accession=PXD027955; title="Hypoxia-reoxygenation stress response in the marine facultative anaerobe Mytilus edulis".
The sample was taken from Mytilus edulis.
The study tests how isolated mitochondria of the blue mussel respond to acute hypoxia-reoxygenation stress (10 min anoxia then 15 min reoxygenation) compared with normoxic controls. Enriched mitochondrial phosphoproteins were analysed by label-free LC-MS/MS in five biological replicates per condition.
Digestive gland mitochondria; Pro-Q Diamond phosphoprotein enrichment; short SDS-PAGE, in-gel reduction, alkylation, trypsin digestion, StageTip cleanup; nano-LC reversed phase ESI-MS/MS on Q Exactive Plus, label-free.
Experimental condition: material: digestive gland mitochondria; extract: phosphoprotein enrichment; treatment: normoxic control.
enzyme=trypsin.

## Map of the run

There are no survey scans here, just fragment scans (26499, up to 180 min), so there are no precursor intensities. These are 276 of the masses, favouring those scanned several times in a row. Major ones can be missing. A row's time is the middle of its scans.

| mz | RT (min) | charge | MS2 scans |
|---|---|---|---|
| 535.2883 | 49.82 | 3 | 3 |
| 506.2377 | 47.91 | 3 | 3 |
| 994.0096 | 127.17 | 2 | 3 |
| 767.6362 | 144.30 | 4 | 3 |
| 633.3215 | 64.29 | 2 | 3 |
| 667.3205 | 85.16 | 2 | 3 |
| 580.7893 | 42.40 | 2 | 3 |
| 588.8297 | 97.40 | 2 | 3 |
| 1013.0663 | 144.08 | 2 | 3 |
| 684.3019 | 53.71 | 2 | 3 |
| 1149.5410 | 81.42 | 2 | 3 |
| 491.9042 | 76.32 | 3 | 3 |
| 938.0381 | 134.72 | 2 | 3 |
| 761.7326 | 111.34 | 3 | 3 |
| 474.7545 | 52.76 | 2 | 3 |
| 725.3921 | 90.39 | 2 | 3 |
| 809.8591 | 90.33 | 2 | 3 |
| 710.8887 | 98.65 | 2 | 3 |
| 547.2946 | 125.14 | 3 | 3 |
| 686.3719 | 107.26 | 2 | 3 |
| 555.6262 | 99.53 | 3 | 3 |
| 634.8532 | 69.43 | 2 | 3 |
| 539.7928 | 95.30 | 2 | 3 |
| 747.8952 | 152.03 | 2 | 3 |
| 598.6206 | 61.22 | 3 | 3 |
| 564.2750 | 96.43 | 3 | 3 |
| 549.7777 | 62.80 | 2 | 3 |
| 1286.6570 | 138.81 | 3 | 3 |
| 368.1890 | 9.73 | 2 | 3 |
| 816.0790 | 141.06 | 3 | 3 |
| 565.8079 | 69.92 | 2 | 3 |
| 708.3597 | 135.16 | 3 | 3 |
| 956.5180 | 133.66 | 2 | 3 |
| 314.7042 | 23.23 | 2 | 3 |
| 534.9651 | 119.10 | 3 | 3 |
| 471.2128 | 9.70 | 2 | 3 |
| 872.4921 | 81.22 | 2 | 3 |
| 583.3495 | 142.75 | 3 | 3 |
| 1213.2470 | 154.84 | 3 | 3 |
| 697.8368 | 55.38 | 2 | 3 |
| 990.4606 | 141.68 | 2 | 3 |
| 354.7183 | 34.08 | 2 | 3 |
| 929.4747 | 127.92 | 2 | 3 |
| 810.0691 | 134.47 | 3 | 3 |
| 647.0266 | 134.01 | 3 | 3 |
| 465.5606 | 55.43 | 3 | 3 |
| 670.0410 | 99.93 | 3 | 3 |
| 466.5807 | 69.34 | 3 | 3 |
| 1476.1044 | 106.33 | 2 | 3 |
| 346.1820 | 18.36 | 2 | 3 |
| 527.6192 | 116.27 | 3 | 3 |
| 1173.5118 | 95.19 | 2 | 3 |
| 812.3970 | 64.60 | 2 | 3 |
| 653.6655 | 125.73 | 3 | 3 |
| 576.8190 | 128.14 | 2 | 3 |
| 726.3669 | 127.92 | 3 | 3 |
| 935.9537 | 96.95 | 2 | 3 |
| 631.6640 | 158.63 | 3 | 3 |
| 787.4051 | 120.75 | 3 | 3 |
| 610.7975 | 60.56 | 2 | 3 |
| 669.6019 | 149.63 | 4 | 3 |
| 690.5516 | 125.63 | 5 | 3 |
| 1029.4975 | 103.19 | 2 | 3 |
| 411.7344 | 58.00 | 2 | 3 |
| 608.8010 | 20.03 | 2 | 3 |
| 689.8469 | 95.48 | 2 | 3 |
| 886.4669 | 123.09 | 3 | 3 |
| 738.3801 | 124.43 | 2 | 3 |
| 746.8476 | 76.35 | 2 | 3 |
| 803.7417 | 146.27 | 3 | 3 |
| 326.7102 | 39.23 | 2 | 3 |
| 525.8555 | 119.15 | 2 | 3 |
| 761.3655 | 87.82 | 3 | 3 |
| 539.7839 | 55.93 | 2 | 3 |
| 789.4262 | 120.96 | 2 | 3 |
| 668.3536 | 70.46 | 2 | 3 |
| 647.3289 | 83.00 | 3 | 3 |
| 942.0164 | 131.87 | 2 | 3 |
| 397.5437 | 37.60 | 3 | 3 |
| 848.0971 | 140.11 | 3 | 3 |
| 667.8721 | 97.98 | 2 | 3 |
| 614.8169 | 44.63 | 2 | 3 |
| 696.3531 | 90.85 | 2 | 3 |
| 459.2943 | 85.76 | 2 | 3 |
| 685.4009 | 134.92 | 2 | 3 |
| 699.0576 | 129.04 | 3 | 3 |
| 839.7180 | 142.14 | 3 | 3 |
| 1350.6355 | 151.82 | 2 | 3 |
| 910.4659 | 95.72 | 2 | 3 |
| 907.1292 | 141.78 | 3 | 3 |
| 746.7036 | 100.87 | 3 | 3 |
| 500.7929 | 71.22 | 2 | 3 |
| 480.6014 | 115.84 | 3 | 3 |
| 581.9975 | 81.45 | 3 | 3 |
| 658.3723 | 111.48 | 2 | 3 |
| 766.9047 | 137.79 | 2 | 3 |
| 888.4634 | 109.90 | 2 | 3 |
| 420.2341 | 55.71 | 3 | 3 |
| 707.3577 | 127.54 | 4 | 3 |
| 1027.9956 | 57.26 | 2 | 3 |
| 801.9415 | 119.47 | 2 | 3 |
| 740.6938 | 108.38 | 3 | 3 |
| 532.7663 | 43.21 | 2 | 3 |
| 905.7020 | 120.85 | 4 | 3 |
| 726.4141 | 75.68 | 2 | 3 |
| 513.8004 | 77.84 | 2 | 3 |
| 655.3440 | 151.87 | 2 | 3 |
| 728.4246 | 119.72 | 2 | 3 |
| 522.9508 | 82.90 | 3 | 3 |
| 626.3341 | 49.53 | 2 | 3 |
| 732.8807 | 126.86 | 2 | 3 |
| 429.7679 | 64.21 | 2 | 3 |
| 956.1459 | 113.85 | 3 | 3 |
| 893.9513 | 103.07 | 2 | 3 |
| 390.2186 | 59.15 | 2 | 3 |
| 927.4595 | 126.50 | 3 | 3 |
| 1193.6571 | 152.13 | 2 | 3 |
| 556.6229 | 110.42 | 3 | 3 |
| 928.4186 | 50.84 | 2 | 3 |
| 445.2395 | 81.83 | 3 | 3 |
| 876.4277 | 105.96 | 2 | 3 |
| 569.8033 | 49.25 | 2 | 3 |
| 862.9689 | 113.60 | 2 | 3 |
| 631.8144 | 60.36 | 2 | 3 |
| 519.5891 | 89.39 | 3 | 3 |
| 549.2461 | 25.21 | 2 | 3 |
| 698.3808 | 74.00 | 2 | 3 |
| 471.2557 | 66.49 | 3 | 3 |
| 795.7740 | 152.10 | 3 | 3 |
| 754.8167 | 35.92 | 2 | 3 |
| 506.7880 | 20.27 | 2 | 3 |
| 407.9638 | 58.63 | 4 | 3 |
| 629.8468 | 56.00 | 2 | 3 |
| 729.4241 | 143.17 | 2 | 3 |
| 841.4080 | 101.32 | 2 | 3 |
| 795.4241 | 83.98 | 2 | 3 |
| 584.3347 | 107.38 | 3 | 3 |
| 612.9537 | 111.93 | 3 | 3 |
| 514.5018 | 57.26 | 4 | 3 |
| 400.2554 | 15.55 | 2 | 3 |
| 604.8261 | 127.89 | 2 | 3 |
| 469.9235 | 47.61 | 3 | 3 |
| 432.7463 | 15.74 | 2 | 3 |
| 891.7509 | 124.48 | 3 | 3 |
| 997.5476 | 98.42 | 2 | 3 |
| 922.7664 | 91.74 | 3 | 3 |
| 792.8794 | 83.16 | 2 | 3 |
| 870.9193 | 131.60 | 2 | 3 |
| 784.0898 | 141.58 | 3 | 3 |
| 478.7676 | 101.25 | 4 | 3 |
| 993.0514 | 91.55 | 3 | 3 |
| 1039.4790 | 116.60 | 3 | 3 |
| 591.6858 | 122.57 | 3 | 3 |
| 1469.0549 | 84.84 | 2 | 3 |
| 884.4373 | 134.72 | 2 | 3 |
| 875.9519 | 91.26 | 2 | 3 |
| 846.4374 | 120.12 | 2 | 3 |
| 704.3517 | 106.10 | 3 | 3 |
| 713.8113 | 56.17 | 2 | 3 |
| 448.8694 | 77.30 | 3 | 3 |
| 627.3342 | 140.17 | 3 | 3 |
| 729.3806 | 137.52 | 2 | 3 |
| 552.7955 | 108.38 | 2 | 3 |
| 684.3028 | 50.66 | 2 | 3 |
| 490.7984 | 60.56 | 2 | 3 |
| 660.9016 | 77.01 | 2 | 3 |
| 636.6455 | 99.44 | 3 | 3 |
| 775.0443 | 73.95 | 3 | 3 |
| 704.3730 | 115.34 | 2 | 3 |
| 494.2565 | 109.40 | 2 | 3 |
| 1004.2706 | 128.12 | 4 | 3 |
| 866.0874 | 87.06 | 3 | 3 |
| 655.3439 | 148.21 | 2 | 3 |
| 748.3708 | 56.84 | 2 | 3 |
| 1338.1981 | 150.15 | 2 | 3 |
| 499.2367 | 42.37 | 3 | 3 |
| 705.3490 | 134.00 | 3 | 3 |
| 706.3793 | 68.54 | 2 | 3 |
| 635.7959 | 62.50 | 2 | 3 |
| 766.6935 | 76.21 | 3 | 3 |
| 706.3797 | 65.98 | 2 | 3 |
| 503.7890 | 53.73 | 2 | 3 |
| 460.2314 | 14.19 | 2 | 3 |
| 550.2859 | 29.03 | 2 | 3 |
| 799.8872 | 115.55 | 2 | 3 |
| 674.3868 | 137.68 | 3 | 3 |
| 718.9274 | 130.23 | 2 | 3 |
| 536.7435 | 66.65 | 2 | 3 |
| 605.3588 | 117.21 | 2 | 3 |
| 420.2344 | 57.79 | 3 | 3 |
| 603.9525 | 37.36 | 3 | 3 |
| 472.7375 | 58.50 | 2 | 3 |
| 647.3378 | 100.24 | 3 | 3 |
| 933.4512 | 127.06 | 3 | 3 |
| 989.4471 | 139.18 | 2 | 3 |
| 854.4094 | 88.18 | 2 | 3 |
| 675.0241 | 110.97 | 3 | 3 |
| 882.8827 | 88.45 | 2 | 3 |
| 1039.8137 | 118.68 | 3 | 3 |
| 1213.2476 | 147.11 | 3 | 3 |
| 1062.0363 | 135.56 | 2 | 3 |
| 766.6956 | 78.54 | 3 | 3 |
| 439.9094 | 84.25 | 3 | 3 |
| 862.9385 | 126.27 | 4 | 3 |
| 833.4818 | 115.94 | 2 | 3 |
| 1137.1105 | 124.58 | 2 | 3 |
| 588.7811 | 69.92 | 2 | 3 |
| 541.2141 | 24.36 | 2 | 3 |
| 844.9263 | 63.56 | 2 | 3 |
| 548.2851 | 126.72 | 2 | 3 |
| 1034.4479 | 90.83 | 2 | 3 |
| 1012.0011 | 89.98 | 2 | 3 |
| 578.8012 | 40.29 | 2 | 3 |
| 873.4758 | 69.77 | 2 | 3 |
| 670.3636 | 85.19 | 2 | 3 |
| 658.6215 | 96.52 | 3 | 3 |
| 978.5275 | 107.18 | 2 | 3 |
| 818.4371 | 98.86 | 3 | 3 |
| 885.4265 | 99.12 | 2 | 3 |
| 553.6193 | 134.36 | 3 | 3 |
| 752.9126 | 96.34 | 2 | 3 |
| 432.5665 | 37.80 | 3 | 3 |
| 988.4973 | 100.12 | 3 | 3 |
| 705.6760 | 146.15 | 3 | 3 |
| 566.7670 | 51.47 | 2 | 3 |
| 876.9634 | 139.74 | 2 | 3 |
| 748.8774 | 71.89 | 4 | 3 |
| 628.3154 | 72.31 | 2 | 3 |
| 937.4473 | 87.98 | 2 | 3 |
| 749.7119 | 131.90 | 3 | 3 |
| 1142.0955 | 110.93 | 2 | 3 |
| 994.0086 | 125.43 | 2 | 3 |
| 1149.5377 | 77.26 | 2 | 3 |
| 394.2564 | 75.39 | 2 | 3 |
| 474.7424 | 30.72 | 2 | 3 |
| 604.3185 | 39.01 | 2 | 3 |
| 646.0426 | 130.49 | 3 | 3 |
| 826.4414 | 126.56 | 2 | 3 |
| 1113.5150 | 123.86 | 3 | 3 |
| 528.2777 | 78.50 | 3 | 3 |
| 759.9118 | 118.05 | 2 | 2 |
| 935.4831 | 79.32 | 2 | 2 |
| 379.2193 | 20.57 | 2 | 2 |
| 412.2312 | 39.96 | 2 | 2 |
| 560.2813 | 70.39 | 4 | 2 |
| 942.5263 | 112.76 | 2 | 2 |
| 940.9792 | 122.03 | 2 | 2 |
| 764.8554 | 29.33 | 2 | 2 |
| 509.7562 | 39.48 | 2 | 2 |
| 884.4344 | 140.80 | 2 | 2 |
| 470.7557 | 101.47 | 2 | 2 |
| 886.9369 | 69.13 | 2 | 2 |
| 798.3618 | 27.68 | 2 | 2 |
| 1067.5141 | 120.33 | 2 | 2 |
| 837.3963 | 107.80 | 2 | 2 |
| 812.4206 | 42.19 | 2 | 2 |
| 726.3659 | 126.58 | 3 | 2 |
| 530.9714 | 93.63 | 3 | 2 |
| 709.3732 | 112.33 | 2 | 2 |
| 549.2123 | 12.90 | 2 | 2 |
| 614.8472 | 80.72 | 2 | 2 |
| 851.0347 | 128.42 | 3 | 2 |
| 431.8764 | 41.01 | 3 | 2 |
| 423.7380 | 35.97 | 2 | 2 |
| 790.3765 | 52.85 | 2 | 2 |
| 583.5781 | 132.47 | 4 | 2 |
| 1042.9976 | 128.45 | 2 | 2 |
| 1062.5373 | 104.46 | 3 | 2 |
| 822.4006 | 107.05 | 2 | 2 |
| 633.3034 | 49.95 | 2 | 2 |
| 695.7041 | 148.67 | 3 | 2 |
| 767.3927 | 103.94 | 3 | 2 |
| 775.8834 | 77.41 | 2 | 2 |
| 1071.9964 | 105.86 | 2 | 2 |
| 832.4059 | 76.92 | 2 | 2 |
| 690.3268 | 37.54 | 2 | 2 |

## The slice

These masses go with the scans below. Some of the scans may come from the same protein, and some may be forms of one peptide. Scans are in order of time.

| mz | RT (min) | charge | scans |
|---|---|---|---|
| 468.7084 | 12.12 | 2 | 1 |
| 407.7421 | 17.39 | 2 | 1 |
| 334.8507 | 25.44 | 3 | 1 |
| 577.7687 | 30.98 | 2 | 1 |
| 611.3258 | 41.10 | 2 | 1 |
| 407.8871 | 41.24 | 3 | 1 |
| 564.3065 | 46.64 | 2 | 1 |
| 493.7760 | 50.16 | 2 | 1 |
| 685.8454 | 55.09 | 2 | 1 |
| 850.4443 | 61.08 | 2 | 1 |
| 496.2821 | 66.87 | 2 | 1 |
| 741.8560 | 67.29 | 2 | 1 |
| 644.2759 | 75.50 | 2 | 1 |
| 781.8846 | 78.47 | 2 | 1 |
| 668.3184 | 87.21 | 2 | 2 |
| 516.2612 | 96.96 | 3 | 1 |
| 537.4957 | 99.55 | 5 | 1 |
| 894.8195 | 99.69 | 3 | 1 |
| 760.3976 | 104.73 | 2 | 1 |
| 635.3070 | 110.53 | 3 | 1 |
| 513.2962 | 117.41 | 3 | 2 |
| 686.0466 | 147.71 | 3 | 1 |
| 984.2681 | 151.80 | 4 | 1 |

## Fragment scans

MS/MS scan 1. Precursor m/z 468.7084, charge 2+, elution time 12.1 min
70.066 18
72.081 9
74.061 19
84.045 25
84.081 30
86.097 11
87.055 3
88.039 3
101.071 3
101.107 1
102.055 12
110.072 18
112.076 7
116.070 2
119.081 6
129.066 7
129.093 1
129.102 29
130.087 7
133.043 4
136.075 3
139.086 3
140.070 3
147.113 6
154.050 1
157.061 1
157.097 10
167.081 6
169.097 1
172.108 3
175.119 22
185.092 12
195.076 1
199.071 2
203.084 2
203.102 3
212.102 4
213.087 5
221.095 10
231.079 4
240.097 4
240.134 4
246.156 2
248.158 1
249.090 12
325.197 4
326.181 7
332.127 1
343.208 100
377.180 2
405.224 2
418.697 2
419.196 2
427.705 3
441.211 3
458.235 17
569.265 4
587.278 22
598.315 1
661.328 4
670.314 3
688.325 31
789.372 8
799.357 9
Annotation: 175.12 (y1 +R); 246.16 (y2 +A); 343.21 (y3 +P); 458.24 (y4 +D); 587.28 (y5 +E); 688.33 (y6 +T); 789.37 (y7 +T); 249.09 (b2 +M[+15.9949]T); 325.20 (y3-H2O); 326.18 (y3-NH3); 441.21 (y4-NH3); 569.27 (y5-H2O); 670.31 (y6-H2O); 185.09 (b2-CH4SO); 231.08 (b2-H2O); 332.13 (b3-H2O); 221.10 (a2); 169.10 (internal PA); 203.10 (internal TT); 213.09 (internal DP); 70.07 (immonium P); 74.06 (immonium T); 84.05 (immonium E-H2O); 88.04 (immonium D); 102.06 (immonium E)
Best candidate: M[+15.9949]TTEDPAR (secure, 99%)
Protein: pyruvate carboxylase (MEDL_25754, A0A8S3RTJ0)

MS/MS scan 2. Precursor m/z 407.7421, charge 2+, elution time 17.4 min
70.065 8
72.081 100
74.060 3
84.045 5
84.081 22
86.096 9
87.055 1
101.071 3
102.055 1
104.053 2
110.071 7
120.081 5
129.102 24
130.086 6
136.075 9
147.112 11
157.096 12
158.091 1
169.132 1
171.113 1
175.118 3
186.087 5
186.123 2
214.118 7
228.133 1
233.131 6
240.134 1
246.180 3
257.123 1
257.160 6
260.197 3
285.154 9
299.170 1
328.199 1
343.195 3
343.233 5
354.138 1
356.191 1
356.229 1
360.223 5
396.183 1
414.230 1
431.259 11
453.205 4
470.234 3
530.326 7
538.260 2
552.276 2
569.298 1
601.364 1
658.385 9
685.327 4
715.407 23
Annotation: 147.11 (y1 +K); 246.18 (y2 +V); 360.22 (y3 +N); 431.26 (y4 +A); 530.33 (y5 +V); 601.36 (y6 +A); 658.39 (y7 +G); 715.41 (y8 +G); 157.10 (b2 +VG); 214.12 (b3 +G); 285.15 (b4 +A); 569.30 (b7 +VAN); 130.09 (y1-NH3); 343.20 (y3-NH3); 414.23 (y4-NH3); 552.28 (b7-NH3); 129.10 (a2); 186.12 (a3); 257.16 (a4); 158.09 (internal AN-CO); 171.11 (internal AV); 186.09 (internal AN); 228.13 (internal GAV); 299.17 (internal GAVA); 356.19 (internal AVAN); 72.08 (immonium V); 84.08 (immonium K-NH3); 87.06 (immonium N)
Best candidate: VGGAVANVK (secure, 99%)
Protein: Tumor protein D54 (MEDL_47213, A0A8S3TTF4)

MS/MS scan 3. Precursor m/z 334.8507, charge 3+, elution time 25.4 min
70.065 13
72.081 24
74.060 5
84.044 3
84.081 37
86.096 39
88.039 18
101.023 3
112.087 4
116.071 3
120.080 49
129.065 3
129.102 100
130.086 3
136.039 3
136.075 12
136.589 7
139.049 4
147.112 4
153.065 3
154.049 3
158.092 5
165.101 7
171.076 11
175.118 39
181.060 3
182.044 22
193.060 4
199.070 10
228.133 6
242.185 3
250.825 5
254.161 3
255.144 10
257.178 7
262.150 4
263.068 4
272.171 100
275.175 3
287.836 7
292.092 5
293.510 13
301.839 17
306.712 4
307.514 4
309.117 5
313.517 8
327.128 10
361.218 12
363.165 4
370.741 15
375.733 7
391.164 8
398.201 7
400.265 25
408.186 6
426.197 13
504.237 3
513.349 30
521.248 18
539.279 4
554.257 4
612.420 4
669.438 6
Annotation: 175.12 (y1 +R); 272.17 (y2 +P); 136.59 (y2++); 400.27 (y3 +K); 513.35 (y4 +L); 257.18 (y4++); 612.42 (y5 +V); 306.71 (y5++); 669.44 (y6 +G); 370.74 (y7++ +A); 263.07 (b2 +DM[+15.9949]); 158.09 (y1-NH3); 254.16 (y2-H2O); 255.14 (y2-NH3); 199.07 (b2-CH4SO); 327.13 (b4-CH4SO); 426.20 (b5-CH4SO); 539.28 (b6-CH4SO); 88.04 (a1); 313.52 (p-CH4SO+++); 129.07 (internal AG); 228.13 (internal AGV); 242.19 (internal LK); 70.07 (immonium P); 72.08 (immonium V); 84.08 (immonium K-NH3); 86.10 (immonium L/I); 112.09 (immonium R-NH3)
Best candidate: DM[+15.9949]AGVLKPR (secure, 99%)
Protein: pyruvate carboxylase (MEDL_25754, A0A8S3RTJ0)

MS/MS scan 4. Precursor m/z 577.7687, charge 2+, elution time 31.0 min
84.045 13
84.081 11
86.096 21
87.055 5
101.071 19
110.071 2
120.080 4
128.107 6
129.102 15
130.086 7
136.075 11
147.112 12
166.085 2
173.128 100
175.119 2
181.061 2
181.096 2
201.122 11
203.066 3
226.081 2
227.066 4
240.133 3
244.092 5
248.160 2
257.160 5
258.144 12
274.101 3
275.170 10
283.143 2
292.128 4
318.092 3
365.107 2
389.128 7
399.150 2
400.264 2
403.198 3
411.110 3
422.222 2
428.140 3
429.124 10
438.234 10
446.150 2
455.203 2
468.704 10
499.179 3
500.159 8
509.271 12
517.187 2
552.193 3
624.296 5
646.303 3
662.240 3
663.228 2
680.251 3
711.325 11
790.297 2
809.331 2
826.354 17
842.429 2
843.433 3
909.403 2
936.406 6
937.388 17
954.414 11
Annotation: 147.11 (y1 +K); 275.17 (y2 +Q); 438.23 (y3 +Y); 509.27 (y4 +A); 624.30 (y5 +D); 711.33 (y6 +S); 826.35 (y7 +D); 954.41 (y8 +Q); 201.12 (b2 +SI); 129.10 (y1-H2O); 130.09 (y1-NH3); 257.16 (y2-H2O); 258.14 (y2-NH3); 809.33 (y7-NH3); 936.41 (y8-H2O); 937.39 (y8-NH3); 468.70 (y8-H2O++); 173.13 (a2); 203.07 (internal DS); 244.09 (internal QD); 274.10 (internal SDA); 292.13 (internal YQ); 318.09 (internal DSD); 389.13 (internal DSDA); 446.15 (internal QDSD); 84.05 (immonium Q-NH3); 84.08 (immonium K-NH3); 86.10 (immonium L/I); 101.07 (immonium Q); 136.08 (immonium Y)
Best candidate: SIQDSDAYQK (secure, 99%)
Protein: Tumor protein D54 (MEDL_47213, A0A8S3TTF4)

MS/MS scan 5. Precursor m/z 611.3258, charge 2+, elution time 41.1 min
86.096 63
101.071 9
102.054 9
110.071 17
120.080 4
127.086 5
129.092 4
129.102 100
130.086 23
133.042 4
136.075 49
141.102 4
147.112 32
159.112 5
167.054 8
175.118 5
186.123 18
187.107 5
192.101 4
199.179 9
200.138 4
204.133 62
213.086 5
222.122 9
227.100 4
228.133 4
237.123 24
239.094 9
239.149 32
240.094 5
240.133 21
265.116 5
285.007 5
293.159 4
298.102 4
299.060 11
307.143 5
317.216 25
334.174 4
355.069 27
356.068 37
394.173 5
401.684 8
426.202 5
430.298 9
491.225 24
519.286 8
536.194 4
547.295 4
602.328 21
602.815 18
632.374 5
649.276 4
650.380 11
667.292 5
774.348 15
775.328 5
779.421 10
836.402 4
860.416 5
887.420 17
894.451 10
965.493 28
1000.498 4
Annotation: 147.11 (y1 +K); 204.13 (y2 +G); 317.22 (y3 +I); 430.30 (y4 +L); 650.38 (y6 +GY); 779.42 (y7 +E); 894.45 (y8 +D); 965.49 (y9 +A); 547.30 (y10++ +K); 129.10 (y1-H2O); 130.09 (y1-NH3); 186.12 (y2-H2O); 187.11 (y2-NH3); 239.15 (b2-H2O); 240.13 (b2-NH3); 426.20 (b4-NH3); 774.35 (b7-H2O); 775.33 (b7-NH3); 887.42 (b8-H2O); 1000.50 (b9-H2O); 101.07 (a1); 602.82 (p-NH3++); 200.14 (internal KA); 334.17 (internal GYL); 86.10 (immonium L/I); 102.05 (immonium E); 136.08 (immonium Y)
Best candidate: QKADEGYLIGK (secure, 99%)
Protein: pyruvate carboxylase (MEDL_25754, A0A8S3RTJ0)

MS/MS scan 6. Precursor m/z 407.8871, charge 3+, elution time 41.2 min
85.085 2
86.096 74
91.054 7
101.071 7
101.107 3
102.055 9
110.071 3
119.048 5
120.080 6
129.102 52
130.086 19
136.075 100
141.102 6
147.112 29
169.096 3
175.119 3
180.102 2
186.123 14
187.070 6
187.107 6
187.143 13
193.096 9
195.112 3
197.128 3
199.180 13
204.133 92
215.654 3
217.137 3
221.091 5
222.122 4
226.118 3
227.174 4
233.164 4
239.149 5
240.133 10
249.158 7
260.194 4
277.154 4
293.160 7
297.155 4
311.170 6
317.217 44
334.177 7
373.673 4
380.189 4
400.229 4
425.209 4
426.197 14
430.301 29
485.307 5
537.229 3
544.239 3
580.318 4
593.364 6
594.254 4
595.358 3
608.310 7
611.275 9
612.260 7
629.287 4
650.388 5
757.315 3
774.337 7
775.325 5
Same neutral mass as scan 5, at another charge and at about the same time. Shared peaks include scan 5's y1, y2, y3, y4 and y6.
Annotation: 147.11 (y1 +K); 204.13 (y2 +G); 317.22 (y3 +I); 430.30 (y4 +L); 215.65 (y4++); 593.36 (y5 +Y); 650.39 (y6 +G); 629.29 (b6); 129.10 (y1-H2O); 130.09 (y1-NH3); 186.12 (y2-H2O); 187.11 (y2-NH3); 239.15 (b2-H2O); 240.13 (b2-NH3); 120.08 (b2-H2O++); 311.17 (b3-NH3); 425.21 (b4-H2O); 426.20 (b4-NH3); 611.28 (b6-H2O); 612.26 (b6-NH3); 774.34 (b7-H2O); 775.33 (b7-NH3); 101.07 (a1); 187.07 (internal AD); 193.10 (internal GY-CO); 199.18 (internal LI-CO); 221.09 (internal GY); 227.17 (internal LI); 249.16 (internal YL-CO); 277.15 (internal YL); 334.18 (internal GYL); 86.10 (immonium L/I); 101.11 (immonium K); 102.06 (immonium E); 136.08 (immonium Y)
Best candidate: QKADEGYLIGK (secure, 99%)
Protein: pyruvate carboxylase (MEDL_25754, A0A8S3RTJ0)

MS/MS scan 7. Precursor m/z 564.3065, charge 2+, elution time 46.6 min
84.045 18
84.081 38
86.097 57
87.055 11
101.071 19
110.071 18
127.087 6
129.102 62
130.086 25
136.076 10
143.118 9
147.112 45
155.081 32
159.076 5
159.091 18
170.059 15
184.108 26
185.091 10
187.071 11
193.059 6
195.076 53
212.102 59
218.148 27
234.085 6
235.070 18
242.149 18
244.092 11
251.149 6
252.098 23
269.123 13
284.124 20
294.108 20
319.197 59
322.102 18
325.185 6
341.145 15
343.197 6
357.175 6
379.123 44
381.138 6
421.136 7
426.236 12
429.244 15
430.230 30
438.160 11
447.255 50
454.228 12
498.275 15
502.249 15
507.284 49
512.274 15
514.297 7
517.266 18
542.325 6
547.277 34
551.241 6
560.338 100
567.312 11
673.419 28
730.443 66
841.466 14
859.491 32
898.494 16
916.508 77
Annotation: 147.11 (y1 +K); 218.15 (y2 +A); 319.20 (y3 +T); 447.26 (y4 +Q); 560.34 (y5 +I); 673.42 (y6 +I); 730.44 (y7 +G); 859.49 (y8 +E); 916.51 (y9 +G); 507.28 (y10++ +P); 212.10 (b2 +NP); 269.12 (b3 +G); 129.10 (y1-H2O); 130.09 (y1-NH3); 429.24 (y4-H2O); 430.23 (y4-NH3); 542.33 (y5-H2O); 898.49 (y9-H2O); 498.28 (y10-H2O++); 195.08 (b2-NH3); 252.10 (b3-NH3); 381.14 (b4-NH3); 438.16 (b5-NH3); 551.24 (b6-NH3); 87.06 (a1); 184.11 (a2); 127.09 (internal PG-CO); 155.08 (internal PG); 159.08 (internal GE-CO); 187.07 (internal GE); 242.15 (internal IQ); 244.09 (internal GEG); 284.12 (internal PGE); 325.19 (internal IQT-H2O); 341.15 (internal PGEG); 343.20 (internal IQT); 357.18 (internal GEGI); 454.23 (internal PGEGI); 567.31 (internal PGEGII); 84.05 (immonium E-H2O); 84.08 (immonium K-NH3); 86.10 (immonium L/I); 101.07 (immonium Q)
Best candidate: NPGEGIIQTAK (secure, 99%)
Protein: UspA domain-containing protein (MEDL_14595, A0A8S3QZ01)

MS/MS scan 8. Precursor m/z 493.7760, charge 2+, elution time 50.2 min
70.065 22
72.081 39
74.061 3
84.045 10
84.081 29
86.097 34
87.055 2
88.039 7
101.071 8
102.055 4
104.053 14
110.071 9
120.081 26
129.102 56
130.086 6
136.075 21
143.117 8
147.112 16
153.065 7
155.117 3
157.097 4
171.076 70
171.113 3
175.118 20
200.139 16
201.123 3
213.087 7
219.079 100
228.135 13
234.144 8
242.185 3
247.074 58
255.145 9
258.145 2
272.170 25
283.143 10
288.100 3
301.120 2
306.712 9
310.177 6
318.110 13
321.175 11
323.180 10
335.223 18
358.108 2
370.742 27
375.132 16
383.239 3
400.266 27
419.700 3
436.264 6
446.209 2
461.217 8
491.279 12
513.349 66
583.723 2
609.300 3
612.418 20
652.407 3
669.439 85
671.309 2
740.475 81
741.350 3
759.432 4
Against scan 3, the neutral mass is about 15.99 Da lighter. The peaks in common include that scan's y1, y2, y3, y4, y5, y5++, y6 and y7++. Moved by the same mass: that scan's b2 to 247.07.
Annotation: 175.12 (y1 +R); 272.17 (y2 +P); 400.27 (y3 +K); 513.35 (y4 +L); 612.42 (y5 +V); 306.71 (y5++); 669.44 (y6 +G); 335.22 (y6++); 740.48 (y7 +A); 370.74 (y7++); 436.26 (y8++ +M); 247.07 (b2 +DM); 318.11 (b3 +A); 375.13 (b4 +G); 255.15 (y2-NH3); 383.24 (y3-NH3); 652.41 (y6-NH3); 88.04 (a1); 219.08 (a2); 129.10 (internal GV-CO); 157.10 (internal GV); 228.14 (internal AGV); 242.19 (internal LK); 70.07 (immonium P); 72.08 (immonium V); 84.08 (immonium K-NH3); 86.10 (immonium L/I); 104.05 (immonium M)
Best candidate: DMAGVLKPR (secure, 99%)
Protein: pyruvate carboxylase (MEDL_25754, A0A8S3RTJ0)

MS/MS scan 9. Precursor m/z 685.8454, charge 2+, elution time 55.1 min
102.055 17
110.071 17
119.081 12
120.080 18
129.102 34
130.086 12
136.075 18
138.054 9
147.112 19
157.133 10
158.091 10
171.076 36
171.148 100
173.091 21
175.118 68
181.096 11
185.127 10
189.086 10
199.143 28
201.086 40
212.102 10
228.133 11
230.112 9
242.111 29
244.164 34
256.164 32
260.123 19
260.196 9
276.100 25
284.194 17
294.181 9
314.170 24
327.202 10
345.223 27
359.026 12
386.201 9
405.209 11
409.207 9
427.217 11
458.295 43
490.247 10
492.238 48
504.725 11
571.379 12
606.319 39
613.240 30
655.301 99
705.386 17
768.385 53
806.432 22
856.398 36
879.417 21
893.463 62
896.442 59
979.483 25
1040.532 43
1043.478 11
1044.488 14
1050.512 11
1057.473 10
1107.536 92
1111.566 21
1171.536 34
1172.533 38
Annotation: 175.12 (y1 +R); 606.32 (y6); 705.39 (y7 +V); 806.43 (y8 +T); 893.46 (y9 +S); 1040.53 (y10 +F); 1111.57 (y11 +A); 189.09 (b2 +TS); 260.12 (b3 +A); 158.09 (y1-NH3); 171.08 (b2-H2O); 242.11 (b3-H2O); 212.10 (internal SAA-H2O); 230.11 (internal SAA); 120.08 (immonium F)
Best candidate: TSAAFSTVGSTVSR (secure, 99%)
Protein: Tumor protein D54 (MEDL_47213, A0A8S3TTF4)
Probably co-isolated: VVGAM[+15.9949]QLYSTER, charge 2, m/z 685.34; its peaks: 199.14 (b2); 256.16 (b3); 327.20 (b4); 405.21 (y3); 492.24 (y4); 655.30 (y5); 768.39 (y6); 896.44 (y7); 1043.48 (y8); 1171.54 (y10)

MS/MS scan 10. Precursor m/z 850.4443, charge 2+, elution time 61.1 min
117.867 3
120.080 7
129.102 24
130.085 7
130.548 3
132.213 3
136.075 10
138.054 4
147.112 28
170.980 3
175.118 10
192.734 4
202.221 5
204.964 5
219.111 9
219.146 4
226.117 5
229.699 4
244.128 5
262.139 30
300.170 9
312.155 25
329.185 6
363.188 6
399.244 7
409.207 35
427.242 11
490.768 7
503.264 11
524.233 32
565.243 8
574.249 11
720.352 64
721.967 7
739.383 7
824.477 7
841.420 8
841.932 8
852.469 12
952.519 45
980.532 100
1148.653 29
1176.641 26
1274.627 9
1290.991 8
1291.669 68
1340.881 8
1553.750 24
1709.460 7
Annotation: 147.11 (y1 +K); 262.14 (y2 +D); 409.21 (y3 +F); 524.23 (y4 +D); 720.35 (y6 +PV); 427.24 (b4); 739.38 (b8); 852.47 (b9 +L); 980.53 (b10 +Q); 490.77 (b10++); 1176.64 (b12 +PV); 1291.67 (b13 +D); 1553.75 (b15 +FD); 129.10 (y1-H2O); 130.09 (y1-NH3); 244.13 (y2-H2O); 1274.63 (b13-NH3); 399.24 (a4); 824.48 (a9); 1148.65 (a12); 841.42 (p-H2O++); 841.93 (p-NH3++); 226.12 (internal QP); 312.16 (internal PVD); 574.25 (internal PVDFD); 120.08 (immonium F)
Best candidate: VNGRPGASLQPVDFDK (secure, 99%)
Protein: pyruvate carboxylase (MEDL_25754, A0A8S3RTJ0)

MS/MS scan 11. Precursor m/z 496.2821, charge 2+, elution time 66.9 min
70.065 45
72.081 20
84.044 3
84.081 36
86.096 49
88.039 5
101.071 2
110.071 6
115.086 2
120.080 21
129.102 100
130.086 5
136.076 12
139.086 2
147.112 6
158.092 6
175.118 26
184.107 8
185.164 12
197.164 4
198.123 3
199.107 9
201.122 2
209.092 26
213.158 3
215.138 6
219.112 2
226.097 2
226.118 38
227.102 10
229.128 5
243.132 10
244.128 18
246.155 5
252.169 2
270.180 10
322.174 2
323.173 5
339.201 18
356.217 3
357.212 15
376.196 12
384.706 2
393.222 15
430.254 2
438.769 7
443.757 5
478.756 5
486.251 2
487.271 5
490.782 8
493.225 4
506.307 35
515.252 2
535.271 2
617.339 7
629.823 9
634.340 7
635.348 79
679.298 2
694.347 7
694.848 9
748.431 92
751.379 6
Annotation: 175.12 (y1 +R); 246.16 (y2 +A); 393.22 (y3 +F); 506.31 (y4 +I); 635.35 (y5 +E); 748.43 (y6 +L); 438.77 (y7++ +K); 244.13 (b2 +DK); 357.21 (b3 +L); 486.25 (b4 +E); 158.09 (y1-NH3); 229.13 (y2-NH3); 376.20 (y3-NH3); 617.34 (y5-H2O); 430.25 (y7-NH3++); 226.12 (b2-H2O); 227.10 (b2-NH3); 339.20 (b3-H2O); 88.04 (a1); 487.27 (p-H2O++); 215.14 (internal LE-CO); 219.11 (internal FA); 243.13 (internal LE); 356.22 (internal LEI); 84.04 (immonium E-H2O); 84.08 (immonium K-NH3); 86.10 (immonium L/I); 120.08 (immonium F)
Best candidate: DKLEIFAR (secure, 99%)
Protein: UspA domain-containing protein (MEDL_14595, A0A8S3QZ01)

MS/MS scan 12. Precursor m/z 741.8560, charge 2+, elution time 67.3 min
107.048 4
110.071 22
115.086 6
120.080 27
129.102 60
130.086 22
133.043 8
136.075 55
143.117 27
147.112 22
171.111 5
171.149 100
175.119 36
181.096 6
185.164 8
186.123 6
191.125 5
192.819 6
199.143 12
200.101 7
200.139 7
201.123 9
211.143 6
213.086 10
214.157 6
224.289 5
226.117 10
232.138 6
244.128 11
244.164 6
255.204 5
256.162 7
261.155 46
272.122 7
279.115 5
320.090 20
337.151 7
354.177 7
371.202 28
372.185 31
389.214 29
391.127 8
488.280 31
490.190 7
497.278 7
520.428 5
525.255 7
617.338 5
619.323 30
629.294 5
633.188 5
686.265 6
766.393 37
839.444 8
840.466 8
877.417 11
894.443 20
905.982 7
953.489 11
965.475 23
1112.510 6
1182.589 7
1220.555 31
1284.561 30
Annotation: 147.11 (y1 +K); 261.16 (y2 +N); 389.21 (y3 +Q); 488.28 (y4 +V); 619.32 (y5 +M); 766.39 (y6 +F); 894.44 (y7 +Q); 965.48 (y8 +A); 1112.51 (y9 +M[+15.9949]); 1284.56 (y11 +GD); 199.14 (b2 +VV); 256.16 (b3 +G); 129.10 (y1-H2O); 130.09 (y1-NH3); 244.13 (y2-NH3); 371.20 (y3-H2O); 372.19 (y3-NH3); 877.42 (y7-NH3); 171.15 (a2); 200.10 (internal AQ); 272.12 (internal VGD); 279.12 (internal FM); 320.09 (internal GDM[+15.9949]); 391.13 (internal GDM[+15.9949]A); 120.08 (immonium F)
Best candidate: VVGDM[+15.9949]AQFMVQNK (secure, 99%)
Protein: pyruvate carboxylase (MEDL_25754, A0A8S3RTJ0)

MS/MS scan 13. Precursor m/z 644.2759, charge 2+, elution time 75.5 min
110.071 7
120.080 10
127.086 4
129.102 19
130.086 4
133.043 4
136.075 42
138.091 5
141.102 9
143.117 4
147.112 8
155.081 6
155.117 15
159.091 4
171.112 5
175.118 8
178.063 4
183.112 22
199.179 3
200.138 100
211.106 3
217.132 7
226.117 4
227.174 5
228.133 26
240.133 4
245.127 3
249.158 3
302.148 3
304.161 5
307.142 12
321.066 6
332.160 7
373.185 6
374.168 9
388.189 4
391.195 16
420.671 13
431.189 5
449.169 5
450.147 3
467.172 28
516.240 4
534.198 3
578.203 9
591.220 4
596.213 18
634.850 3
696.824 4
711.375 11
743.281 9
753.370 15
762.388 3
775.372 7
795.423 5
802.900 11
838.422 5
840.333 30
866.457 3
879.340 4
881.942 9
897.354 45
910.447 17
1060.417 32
Annotation: 147.11 (y1 +K); 307.14 (y2 +C[+57.0215]); 467.17 (y3 +C[+57.0215]); 596.21 (y4 +E); 743.28 (y5 +F); 840.33 (y6 +P); 420.67 (y6++); 897.35 (y7 +G); 1060.42 (y8 +Y); 228.13 (b2 +NL); 391.20 (b3 +Y); 129.10 (y1-H2O); 130.09 (y1-NH3); 450.15 (y3-NH3); 578.20 (y4-H2O); 879.34 (y7-H2O); 211.11 (b2-NH3); 373.19 (b3-H2O); 374.17 (b3-NH3); 431.19 (b4-NH3); 200.14 (a2); 127.09 (internal GP-CO); 155.08 (internal GP); 217.13 (internal PF-CO); 245.13 (internal PF); 302.15 (internal GPF); 321.07 (internal C[+57.0215]C[+57.0215]); 534.20 (internal PFEC[+57.0215]); 120.08 (immonium F); 133.04 (immonium C(cam)); 136.08 (immonium Y)
Best candidate: NLYGPFEC[+57.0215]C[+57.0215]K (secure, 99%)
Protein: pyruvate carboxylase (MEDL_25754, A0A8S3RTJ0)

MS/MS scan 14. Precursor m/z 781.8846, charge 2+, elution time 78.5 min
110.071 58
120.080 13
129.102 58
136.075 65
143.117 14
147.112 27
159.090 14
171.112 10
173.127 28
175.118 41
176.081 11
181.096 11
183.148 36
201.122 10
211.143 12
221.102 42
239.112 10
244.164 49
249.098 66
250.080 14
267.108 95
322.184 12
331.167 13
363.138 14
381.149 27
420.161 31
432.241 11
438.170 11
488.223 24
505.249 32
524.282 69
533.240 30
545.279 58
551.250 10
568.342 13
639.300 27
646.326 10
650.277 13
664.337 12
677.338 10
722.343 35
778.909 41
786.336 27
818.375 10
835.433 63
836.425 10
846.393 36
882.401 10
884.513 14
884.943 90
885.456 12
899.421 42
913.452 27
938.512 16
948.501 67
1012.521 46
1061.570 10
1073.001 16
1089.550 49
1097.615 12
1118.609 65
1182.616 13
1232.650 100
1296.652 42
Annotation: 175.12 (y1 +R); 322.18 (y2 +F); 524.28 (y4 +TT); 639.30 (y5 +D); 786.34 (y6 +M[+15.9949]); 899.42 (y7 +L); 1012.52 (y8 +L); 1182.62 (y10 +GL); 1296.65 (y11 +N); 267.11 (b2 +EH); 381.15 (b3 +N); 438.17 (b4 +G); 551.25 (b5 +L); 664.34 (b6 +L); 722.34 (y6-CH4SO); 882.40 (y7-NH3); 1118.61 (y10-CH4SO); 1232.65 (y11-CH4SO); 249.10 (b2-H2O); 363.14 (b3-H2O); 420.16 (b4-H2O); 533.24 (b5-H2O); 646.33 (b6-H2O); 239.11 (a2); 110.07 (immonium H); 120.08 (immonium F)
Best candidate: EHNGLLLM[+15.9949]DTTFR (secure, 99%)
Protein: pyruvate carboxylase (MEDL_25754, A0A8S3RTJ0)

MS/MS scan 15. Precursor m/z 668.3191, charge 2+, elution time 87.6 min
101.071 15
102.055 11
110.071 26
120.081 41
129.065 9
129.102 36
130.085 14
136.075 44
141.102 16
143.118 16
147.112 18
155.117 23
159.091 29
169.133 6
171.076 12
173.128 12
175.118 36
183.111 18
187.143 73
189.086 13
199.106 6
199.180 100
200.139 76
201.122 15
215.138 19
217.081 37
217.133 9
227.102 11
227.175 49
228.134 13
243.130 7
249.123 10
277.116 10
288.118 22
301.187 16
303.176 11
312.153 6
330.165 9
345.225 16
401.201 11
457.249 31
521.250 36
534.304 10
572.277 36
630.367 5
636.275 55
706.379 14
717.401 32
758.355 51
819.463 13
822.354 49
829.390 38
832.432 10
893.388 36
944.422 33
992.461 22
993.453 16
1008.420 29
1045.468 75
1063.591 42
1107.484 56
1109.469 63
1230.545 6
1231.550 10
Annotation: 175.12 (y1 +R); 303.18 (y2 +Q); 521.25 (y4 +SM); 636.28 (y5 +D); 822.35 (y6 +W); 893.39 (y7 +A); 1008.42 (y8 +D); 1109.47 (y9 +T); 227.18 (b2 +LI); 199.18 (a2); 288.12 (internal TDA); 312.15 (internal ITD-H2O); 330.17 (internal ITD); 401.20 (internal ITDA); 101.07 (immonium Q); 159.09 (immonium W)
Best candidate: LITDAWDSMQR (favoured, 70%); or LLTDAWDAM[+15.9949]QR (outside chance, 20%)
Protein: TSPAN18 (MEDL_21616, A0A8S3RKJ6), if the peptide is right
Probably co-isolated: NIDC[+57.0215]DSWVGIR, charge 2, m/z 667.82; its peaks: 228.13 (b2); 345.23 (y3); 630.37 (y5); 717.40 (y6); 832.43 (y7); 992.46 (y8); 1107.48 (y9)

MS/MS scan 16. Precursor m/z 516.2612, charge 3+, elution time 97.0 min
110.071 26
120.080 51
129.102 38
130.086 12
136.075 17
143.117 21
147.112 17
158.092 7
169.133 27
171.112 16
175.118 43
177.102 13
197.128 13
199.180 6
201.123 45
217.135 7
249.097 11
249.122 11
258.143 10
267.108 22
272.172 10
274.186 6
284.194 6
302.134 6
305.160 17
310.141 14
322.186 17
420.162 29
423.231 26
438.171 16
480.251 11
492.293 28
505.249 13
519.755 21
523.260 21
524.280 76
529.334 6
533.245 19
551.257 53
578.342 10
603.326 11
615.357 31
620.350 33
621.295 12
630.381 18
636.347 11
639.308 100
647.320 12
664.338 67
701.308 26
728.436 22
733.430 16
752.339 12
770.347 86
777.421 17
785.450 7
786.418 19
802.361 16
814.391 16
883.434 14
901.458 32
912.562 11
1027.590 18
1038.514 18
Relative to scan 14, the neutral mass is about 15.99 Da lighter. Shared peaks include scan 14's b2, b4, b5, b6, y1, y2, y4 and y5. Shifted by that mass: that scan's y6 to 770.35, y7 to 883.43.
Annotation: 175.12 (y1 +R); 322.19 (y2 +F); 423.23 (y3 +T); 524.28 (y4 +T); 639.31 (y5 +D); 770.35 (y6 +M); 883.43 (y7 +L); 267.11 (b2 +EH); 438.17 (b4 +NG); 551.26 (b5 +L); 664.34 (b6 +L); 777.42 (b7 +L); 158.09 (y1-NH3); 305.16 (y2-NH3); 621.30 (y5-H2O); 752.34 (y6-H2O); 249.10 (b2-H2O); 420.16 (b4-H2O); 533.25 (b5-H2O); 523.26 (a5); 636.35 (a6); 143.12 (internal GL-CO); 171.11 (internal GL); 249.12 (internal TF); 284.19 (internal GLL); 110.07 (immonium H); 120.08 (immonium F)
Best candidate: EHNGLLLMDTTFR (secure, 99%)
Protein: pyruvate carboxylase (MEDL_25754, A0A8S3RTJ0)
Probably co-isolated: KQEDEAIIQGLFR, charge 3, m/z 516.28; its peaks: 492.29 (y4); 620.35 (y5); 701.31 (b6); 733.43 (y6); 814.39 (b7)

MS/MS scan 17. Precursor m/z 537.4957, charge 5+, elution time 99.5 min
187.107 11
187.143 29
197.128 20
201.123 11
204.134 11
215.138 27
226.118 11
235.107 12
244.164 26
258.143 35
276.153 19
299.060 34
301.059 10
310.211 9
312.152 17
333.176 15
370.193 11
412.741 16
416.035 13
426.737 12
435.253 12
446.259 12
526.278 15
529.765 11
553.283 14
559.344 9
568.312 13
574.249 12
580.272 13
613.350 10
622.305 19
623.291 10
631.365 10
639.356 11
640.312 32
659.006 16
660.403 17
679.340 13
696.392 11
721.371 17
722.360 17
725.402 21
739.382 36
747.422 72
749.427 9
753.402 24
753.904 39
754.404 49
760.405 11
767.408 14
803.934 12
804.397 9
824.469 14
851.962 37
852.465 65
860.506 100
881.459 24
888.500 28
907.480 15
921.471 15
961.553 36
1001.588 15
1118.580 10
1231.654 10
Annotation: 276.15 (y2 +EK); 631.37 (y5 +ELI); 760.41 (y6 +E); 888.50 (y7 +K); 1001.59 (y8 +I); 696.39 (y11++ +FDK); 753.90 (y12++ +D); 851.96 (y14++ +PV); 568.31 (y14+++); 739.38 (b8); 370.19 (b8++); 852.47 (b9 +L); 426.74 (b9++); 258.14 (y2-H2O); 613.35 (y5-H2O); 907.48 (y15-NH3++); 721.37 (b8-H2O); 722.36 (b8-NH3); 824.47 (a9); 226.12 (internal PGA); 312.15 (internal PVD); 574.25 (internal PVDFD); 754.40 (y12++ isotope)
Best candidate: VNGRPGASLQPVDFDKIKEELIEK at M+1 (probable, 90%)
Protein: pyruvate carboxylase (MEDL_25754, A0A8S3RTJ0)

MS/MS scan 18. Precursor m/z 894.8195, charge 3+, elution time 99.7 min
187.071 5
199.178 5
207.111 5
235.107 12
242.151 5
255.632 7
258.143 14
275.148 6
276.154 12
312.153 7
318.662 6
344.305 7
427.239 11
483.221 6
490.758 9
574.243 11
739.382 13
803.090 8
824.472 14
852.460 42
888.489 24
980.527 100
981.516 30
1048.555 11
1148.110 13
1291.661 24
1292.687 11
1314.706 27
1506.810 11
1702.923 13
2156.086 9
Compared with scan 10, the neutral mass is about 982.56 Da heavier. The peaks in common include that scan's b4, b8, b9, b10, b10++ and b13. Shifted by that mass: that scan's y4 to 1506.81 (y12 here), y6 to 1702.92 (y14 here).
Annotation: 276.15 (y2 +EK); 888.49 (y7); 1506.81 (y12); 1702.92 (y14 +PV); 427.24 (b4); 739.38 (b8); 852.46 (b9 +L); 980.53 (b10 +Q); 490.76 (b10++); 1291.66 (b13 +PVD); 258.14 (y2-H2O); 824.47 (a9); 312.15 (internal PVD)
Best candidate: VNGRPGASLQPVDFDKIKEELIEK (probable, 90%)
Protein: pyruvate carboxylase (MEDL_25754, A0A8S3RTJ0)

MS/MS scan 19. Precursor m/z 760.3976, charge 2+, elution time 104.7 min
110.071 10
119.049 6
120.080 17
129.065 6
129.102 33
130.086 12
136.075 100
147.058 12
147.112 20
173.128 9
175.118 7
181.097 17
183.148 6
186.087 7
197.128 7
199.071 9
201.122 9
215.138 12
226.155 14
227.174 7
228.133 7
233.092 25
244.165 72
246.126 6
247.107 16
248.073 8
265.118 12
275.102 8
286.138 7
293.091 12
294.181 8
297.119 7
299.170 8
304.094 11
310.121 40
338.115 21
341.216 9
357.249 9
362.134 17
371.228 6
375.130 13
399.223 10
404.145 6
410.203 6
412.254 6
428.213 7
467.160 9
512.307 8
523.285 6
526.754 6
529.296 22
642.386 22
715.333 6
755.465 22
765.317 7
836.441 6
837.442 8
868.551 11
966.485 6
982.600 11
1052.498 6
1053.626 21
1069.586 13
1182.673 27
Annotation: 147.11 (y1 +K); 244.17 (y2 +P); 357.25 (y3 +I); 529.30 (y5 +GD); 642.39 (y6 +L); 755.47 (y7 +L); 868.55 (y8 +L); 982.60 (y9 +N); 1053.63 (y10 +A); 1182.67 (y11 +E); 338.12 (b2 +YC[+71.0371]); 467.16 (b3 +E); 765.32 (b6 +ANL); 129.10 (y1-H2O); 130.09 (y1-NH3); 226.16 (y2-H2O); 310.12 (a2); 186.09 (internal AN); 227.17 (internal LL); 228.13 (internal NL); 286.14 (internal LGD); 299.17 (internal ANL); 304.09 (internal C[+71.0371]E); 341.22 (internal NLL); 375.13 (internal C[+71.0371]EA); 399.22 (internal LLGD); 412.25 (internal ANLL); 428.21 (internal EANL); 136.08 (immonium Y)
Best candidate: YC[+71.0371]EANLLLGDIPK (favoured, 75%)
Protein: pyruvate carboxylase (MEDL_25754, A0A8S3RTJ0), if the peptide is right

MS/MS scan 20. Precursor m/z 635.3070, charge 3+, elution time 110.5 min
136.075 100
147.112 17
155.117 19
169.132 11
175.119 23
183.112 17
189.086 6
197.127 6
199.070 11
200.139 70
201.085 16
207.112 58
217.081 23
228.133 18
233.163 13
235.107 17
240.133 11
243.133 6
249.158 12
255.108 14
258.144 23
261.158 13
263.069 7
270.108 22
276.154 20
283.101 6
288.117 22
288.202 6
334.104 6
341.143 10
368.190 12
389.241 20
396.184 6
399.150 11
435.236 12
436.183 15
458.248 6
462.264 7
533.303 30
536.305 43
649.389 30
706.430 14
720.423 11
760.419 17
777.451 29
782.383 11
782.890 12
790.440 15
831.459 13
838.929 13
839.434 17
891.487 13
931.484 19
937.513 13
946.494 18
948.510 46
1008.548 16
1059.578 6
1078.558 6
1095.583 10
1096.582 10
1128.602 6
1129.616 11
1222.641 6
Annotation: 147.11 (y1 +K); 276.15 (y2 +E); 389.24 (y3 +L); 536.31 (y4 +F); 649.39 (y5 +L); 720.42 (y6 +A); 777.45 (y7 +G); 891.49 (y8 +N); 948.51 (y9 +G); 1095.58 (y10 +F); 235.11 (b2 +AY); 258.14 (y2-H2O); 760.42 (y7-NH3); 931.48 (y9-NH3); 1078.56 (y10-NH3); 782.89 (y15-H2O++); 207.11 (a2); 189.09 (internal SE-CO); 199.07 (internal SE-H2O); 201.09 (internal EA); 217.08 (internal SE); 233.16 (internal LF-CO); 243.13 (internal LE); 261.16 (internal LF); 270.11 (internal SEA-H2O); 288.12 (internal SEA); 136.08 (immonium Y); 1096.58 (y10 isotope)
Best candidate: AYSEAESAFGNGALFLEK (secure, 99%)
Protein: pyruvate carboxylase (MEDL_25754, A0A8S3RTJ0)

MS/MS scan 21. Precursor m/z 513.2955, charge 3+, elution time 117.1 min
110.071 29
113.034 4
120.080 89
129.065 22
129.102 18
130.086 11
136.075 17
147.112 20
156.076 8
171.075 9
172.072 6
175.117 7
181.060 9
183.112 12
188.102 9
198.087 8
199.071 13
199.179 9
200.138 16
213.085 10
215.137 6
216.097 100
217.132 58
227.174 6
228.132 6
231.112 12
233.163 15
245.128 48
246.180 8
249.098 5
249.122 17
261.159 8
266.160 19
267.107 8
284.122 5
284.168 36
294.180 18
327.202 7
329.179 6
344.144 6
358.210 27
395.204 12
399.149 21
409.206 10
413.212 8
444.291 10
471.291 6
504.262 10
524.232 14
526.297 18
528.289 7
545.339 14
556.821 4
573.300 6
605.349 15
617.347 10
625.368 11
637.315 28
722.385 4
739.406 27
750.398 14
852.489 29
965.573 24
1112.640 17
Annotation: 147.11 (y1 +K); 284.17 (y2 +H); 413.21 (y3 +E); 526.30 (y4 +L); 625.37 (y5 +V); 739.41 (y6 +N); 852.49 (y7 +L); 965.57 (y8 +L); 1112.64 (y9 +F); 556.82 (y9++); 605.35 (y10++ +P); 216.10 (b2 +TN); 329.18 (b3 +I); 573.30 (b5 +PF); 129.10 (y1-H2O); 130.09 (y1-NH3); 266.16 (y2-H2O); 395.20 (y3-H2O); 722.39 (y6-NH3); 198.09 (b2-H2O); 199.07 (b2-NH3); 409.21 (b4-NH3); 188.10 (a2); 199.18 (internal LL-CO); 200.14 (internal NI-CO); 217.13 (internal PF-CO); 227.17 (internal LL); 228.13 (internal NI); 233.16 (internal FL-CO); 245.13 (internal PF); 249.10 (internal EH-H2O); 261.16 (internal FL); 267.11 (internal EH); 327.20 (internal LNV); 358.21 (internal IPF); 471.29 (internal IPFL); 110.07 (immonium H); 120.08 (immonium F)
Best candidate: TNIPFLLNVLEHK (secure, 99%)
Protein: pyruvate carboxylase (MEDL_25754, A0A8S3RTJ0)

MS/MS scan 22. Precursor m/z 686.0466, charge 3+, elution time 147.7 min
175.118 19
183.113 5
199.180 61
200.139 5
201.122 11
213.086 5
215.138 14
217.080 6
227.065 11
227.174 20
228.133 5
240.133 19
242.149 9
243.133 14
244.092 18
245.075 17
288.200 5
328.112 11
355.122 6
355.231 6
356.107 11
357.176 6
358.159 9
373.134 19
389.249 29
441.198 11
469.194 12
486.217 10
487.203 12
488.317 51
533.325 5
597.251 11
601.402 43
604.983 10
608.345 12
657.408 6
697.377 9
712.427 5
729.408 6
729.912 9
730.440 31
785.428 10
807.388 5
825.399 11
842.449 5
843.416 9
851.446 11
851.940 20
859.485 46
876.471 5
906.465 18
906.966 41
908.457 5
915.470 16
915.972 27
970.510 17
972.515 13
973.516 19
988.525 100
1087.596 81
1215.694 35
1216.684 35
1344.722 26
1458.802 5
Annotation: 175.12 (y1 +R); 288.20 (y2 +L); 389.25 (y3 +T); 488.32 (y4 +V); 601.40 (y5 +I); 730.44 (y6 +E); 859.49 (y7 +E); 988.53 (y8 +E); 1087.60 (y9 +V); 1215.69 (y10 +K); 608.35 (y10++); 1344.72 (y11 +E); 729.41 (y12++ +L); 851.45 (y14++ +DE); 915.47 (y15++ +Q); 227.17 (b2 +LL); 355.23 (b3 +Q); 712.43 (y6-H2O); 842.45 (y7-NH3); 970.51 (y8-H2O); 785.43 (y13-NH3++); 906.47 (y15-H2O++); 906.97 (y15-NH3++); 199.18 (a2); 183.11 (internal VT-H2O); 201.12 (internal VT); 215.14 (internal TL); 217.08 (internal DE-CO); 227.07 (internal DE-H2O); 242.15 (internal LQ); 243.13 (internal EL); 244.09 (internal QD); 245.08 (internal DE); 355.12 (internal QDE-H2O); 357.18 (internal LQD); 358.16 (internal DEL); 373.13 (internal QDE); 486.22 (internal LQDE); 487.20 (internal DELE); 729.91 (y12++ isotope); 915.97 (y15++ isotope)
Best candidate: LLQDELEKVEEEIVTLR (secure, 99%)
Protein: Tumor protein D54 (MEDL_47213, A0A8S3TTF4)

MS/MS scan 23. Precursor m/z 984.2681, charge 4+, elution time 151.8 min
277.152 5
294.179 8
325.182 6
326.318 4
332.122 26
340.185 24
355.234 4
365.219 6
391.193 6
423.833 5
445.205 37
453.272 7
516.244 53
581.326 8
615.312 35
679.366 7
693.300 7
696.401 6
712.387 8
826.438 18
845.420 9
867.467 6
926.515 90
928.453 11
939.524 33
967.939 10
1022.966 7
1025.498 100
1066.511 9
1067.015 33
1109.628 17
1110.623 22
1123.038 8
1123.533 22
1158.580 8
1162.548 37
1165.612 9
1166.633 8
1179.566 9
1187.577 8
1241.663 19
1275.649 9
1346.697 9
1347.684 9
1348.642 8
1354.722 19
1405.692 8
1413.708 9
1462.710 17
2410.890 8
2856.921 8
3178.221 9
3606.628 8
Annotation: 391.19 (y3 +SER); 928.45 (y8); 1025.50 (y9 +P); 1162.55 (y10 +H); 1275.65 (y11 +I); 1346.70 (y12 +A); 845.42 (y15++ +EVD); 1066.51 (y19++); 1123.04 (y20++ +I); 365.22 (b4); 1109.63 (b11); 294.18 (internal PPV); 340.19 (internal IPE); 355.23 (internal IIQ); 453.27 (internal IPEI); 581.33 (internal PEIIQ); 1110.62 (b11 isotope)
Best candidate: GLPPVAAYLNIPEIIQIAQENEVDAIHPGYGFLSER (probable, 90%)
Protein: pyruvate carboxylase (MEDL_25754, A0A8S3RTJ0)

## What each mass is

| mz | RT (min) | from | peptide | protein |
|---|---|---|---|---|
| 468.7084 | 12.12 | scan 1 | M[+15.9949]TTEDPAR | pyruvate carboxylase (A0A8S3RTJ0) |
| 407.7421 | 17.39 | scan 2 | VGGAVANVK | Tumor protein D54 (A0A8S3TTF4) |
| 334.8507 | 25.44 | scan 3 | DM[+15.9949]AGVLKPR | pyruvate carboxylase (A0A8S3RTJ0) |
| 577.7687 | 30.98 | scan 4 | SIQDSDAYQK | Tumor protein D54 (A0A8S3TTF4) |
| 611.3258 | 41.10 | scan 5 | QKADEGYLIGK | pyruvate carboxylase (A0A8S3RTJ0) |
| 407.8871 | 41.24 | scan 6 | QKADEGYLIGK | pyruvate carboxylase (A0A8S3RTJ0) |
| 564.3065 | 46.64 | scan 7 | NPGEGIIQTAK | UspA domain-containing protein (A0A8S3QZ01) |
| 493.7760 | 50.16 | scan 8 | DMAGVLKPR | pyruvate carboxylase (A0A8S3RTJ0) |
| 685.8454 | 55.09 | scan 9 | TSAAFSTVGSTVSR | Tumor protein D54 (A0A8S3TTF4) |
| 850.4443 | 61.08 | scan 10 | VNGRPGASLQPVDFDK | pyruvate carboxylase (A0A8S3RTJ0) |
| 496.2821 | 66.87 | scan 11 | DKLEIFAR | UspA domain-containing protein (A0A8S3QZ01) |
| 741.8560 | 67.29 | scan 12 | VVGDM[+15.9949]AQFMVQNK | pyruvate carboxylase (A0A8S3RTJ0) |
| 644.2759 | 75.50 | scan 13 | NLYGPFEC[+57.0215]C[+57.0215]K | pyruvate carboxylase (A0A8S3RTJ0) |
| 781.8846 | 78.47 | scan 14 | EHNGLLLM[+15.9949]DTTFR | pyruvate carboxylase (A0A8S3RTJ0) |
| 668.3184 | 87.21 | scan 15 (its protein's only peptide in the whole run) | LITDAWDSMQR (uncertain) | TSPAN18 (A0A8S3RKJ6), if the peptide is right (rests on one peptide) |
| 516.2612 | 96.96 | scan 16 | EHNGLLLMDTTFR | pyruvate carboxylase (A0A8S3RTJ0) |
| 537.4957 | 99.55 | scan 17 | VNGRPGASLQPVDFDKIKEELIEK at M+1 | pyruvate carboxylase (A0A8S3RTJ0) |
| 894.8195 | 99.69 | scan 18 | VNGRPGASLQPVDFDKIKEELIEK | pyruvate carboxylase (A0A8S3RTJ0) |
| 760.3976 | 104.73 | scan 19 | YC[+71.0371]EANLLLGDIPK (uncertain) | pyruvate carboxylase (A0A8S3RTJ0), if the peptide is right |
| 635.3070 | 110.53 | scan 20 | AYSEAESAFGNGALFLEK | pyruvate carboxylase (A0A8S3RTJ0) |
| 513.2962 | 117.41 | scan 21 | TNIPFLLNVLEHK | pyruvate carboxylase (A0A8S3RTJ0) |
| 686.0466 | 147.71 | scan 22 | LLQDELEKVEEEIVTLR | Tumor protein D54 (A0A8S3TTF4) |
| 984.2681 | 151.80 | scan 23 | GLPPVAAYLNIPEIIQIAQENEVDAIHPGYGFLSER | pyruvate carboxylase (A0A8S3RTJ0) |

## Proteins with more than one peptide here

- Scans 1, 3, 5, 6, 8, 10, 12, 13, 14, 16, 17, 18, 20, 21 and 23: 11 peptides of pyruvate carboxylase (MEDL_25754, A0A8S3RTJ0). These scans cover residues 93-139, 235-252, 393-400, 472-484, 604-616, 787-795, 888-897, 968-980 and 1029-1052 of its 1237 residues. Scan 19 may belong here too.
- Scans 2, 4, 9 and 22: 4 peptides of Tumor protein D54 (MEDL_47213, A0A8S3TTF4). These scans cover residues 54-70, 105-114, 146-159 and 177-185 of its 224 residues.
- Scans 7 and 11: 2 peptides of UspA domain-containing protein (MEDL_14595, A0A8S3QZ01). These scans cover residues 87-94 and 112-122 of its 166 residues.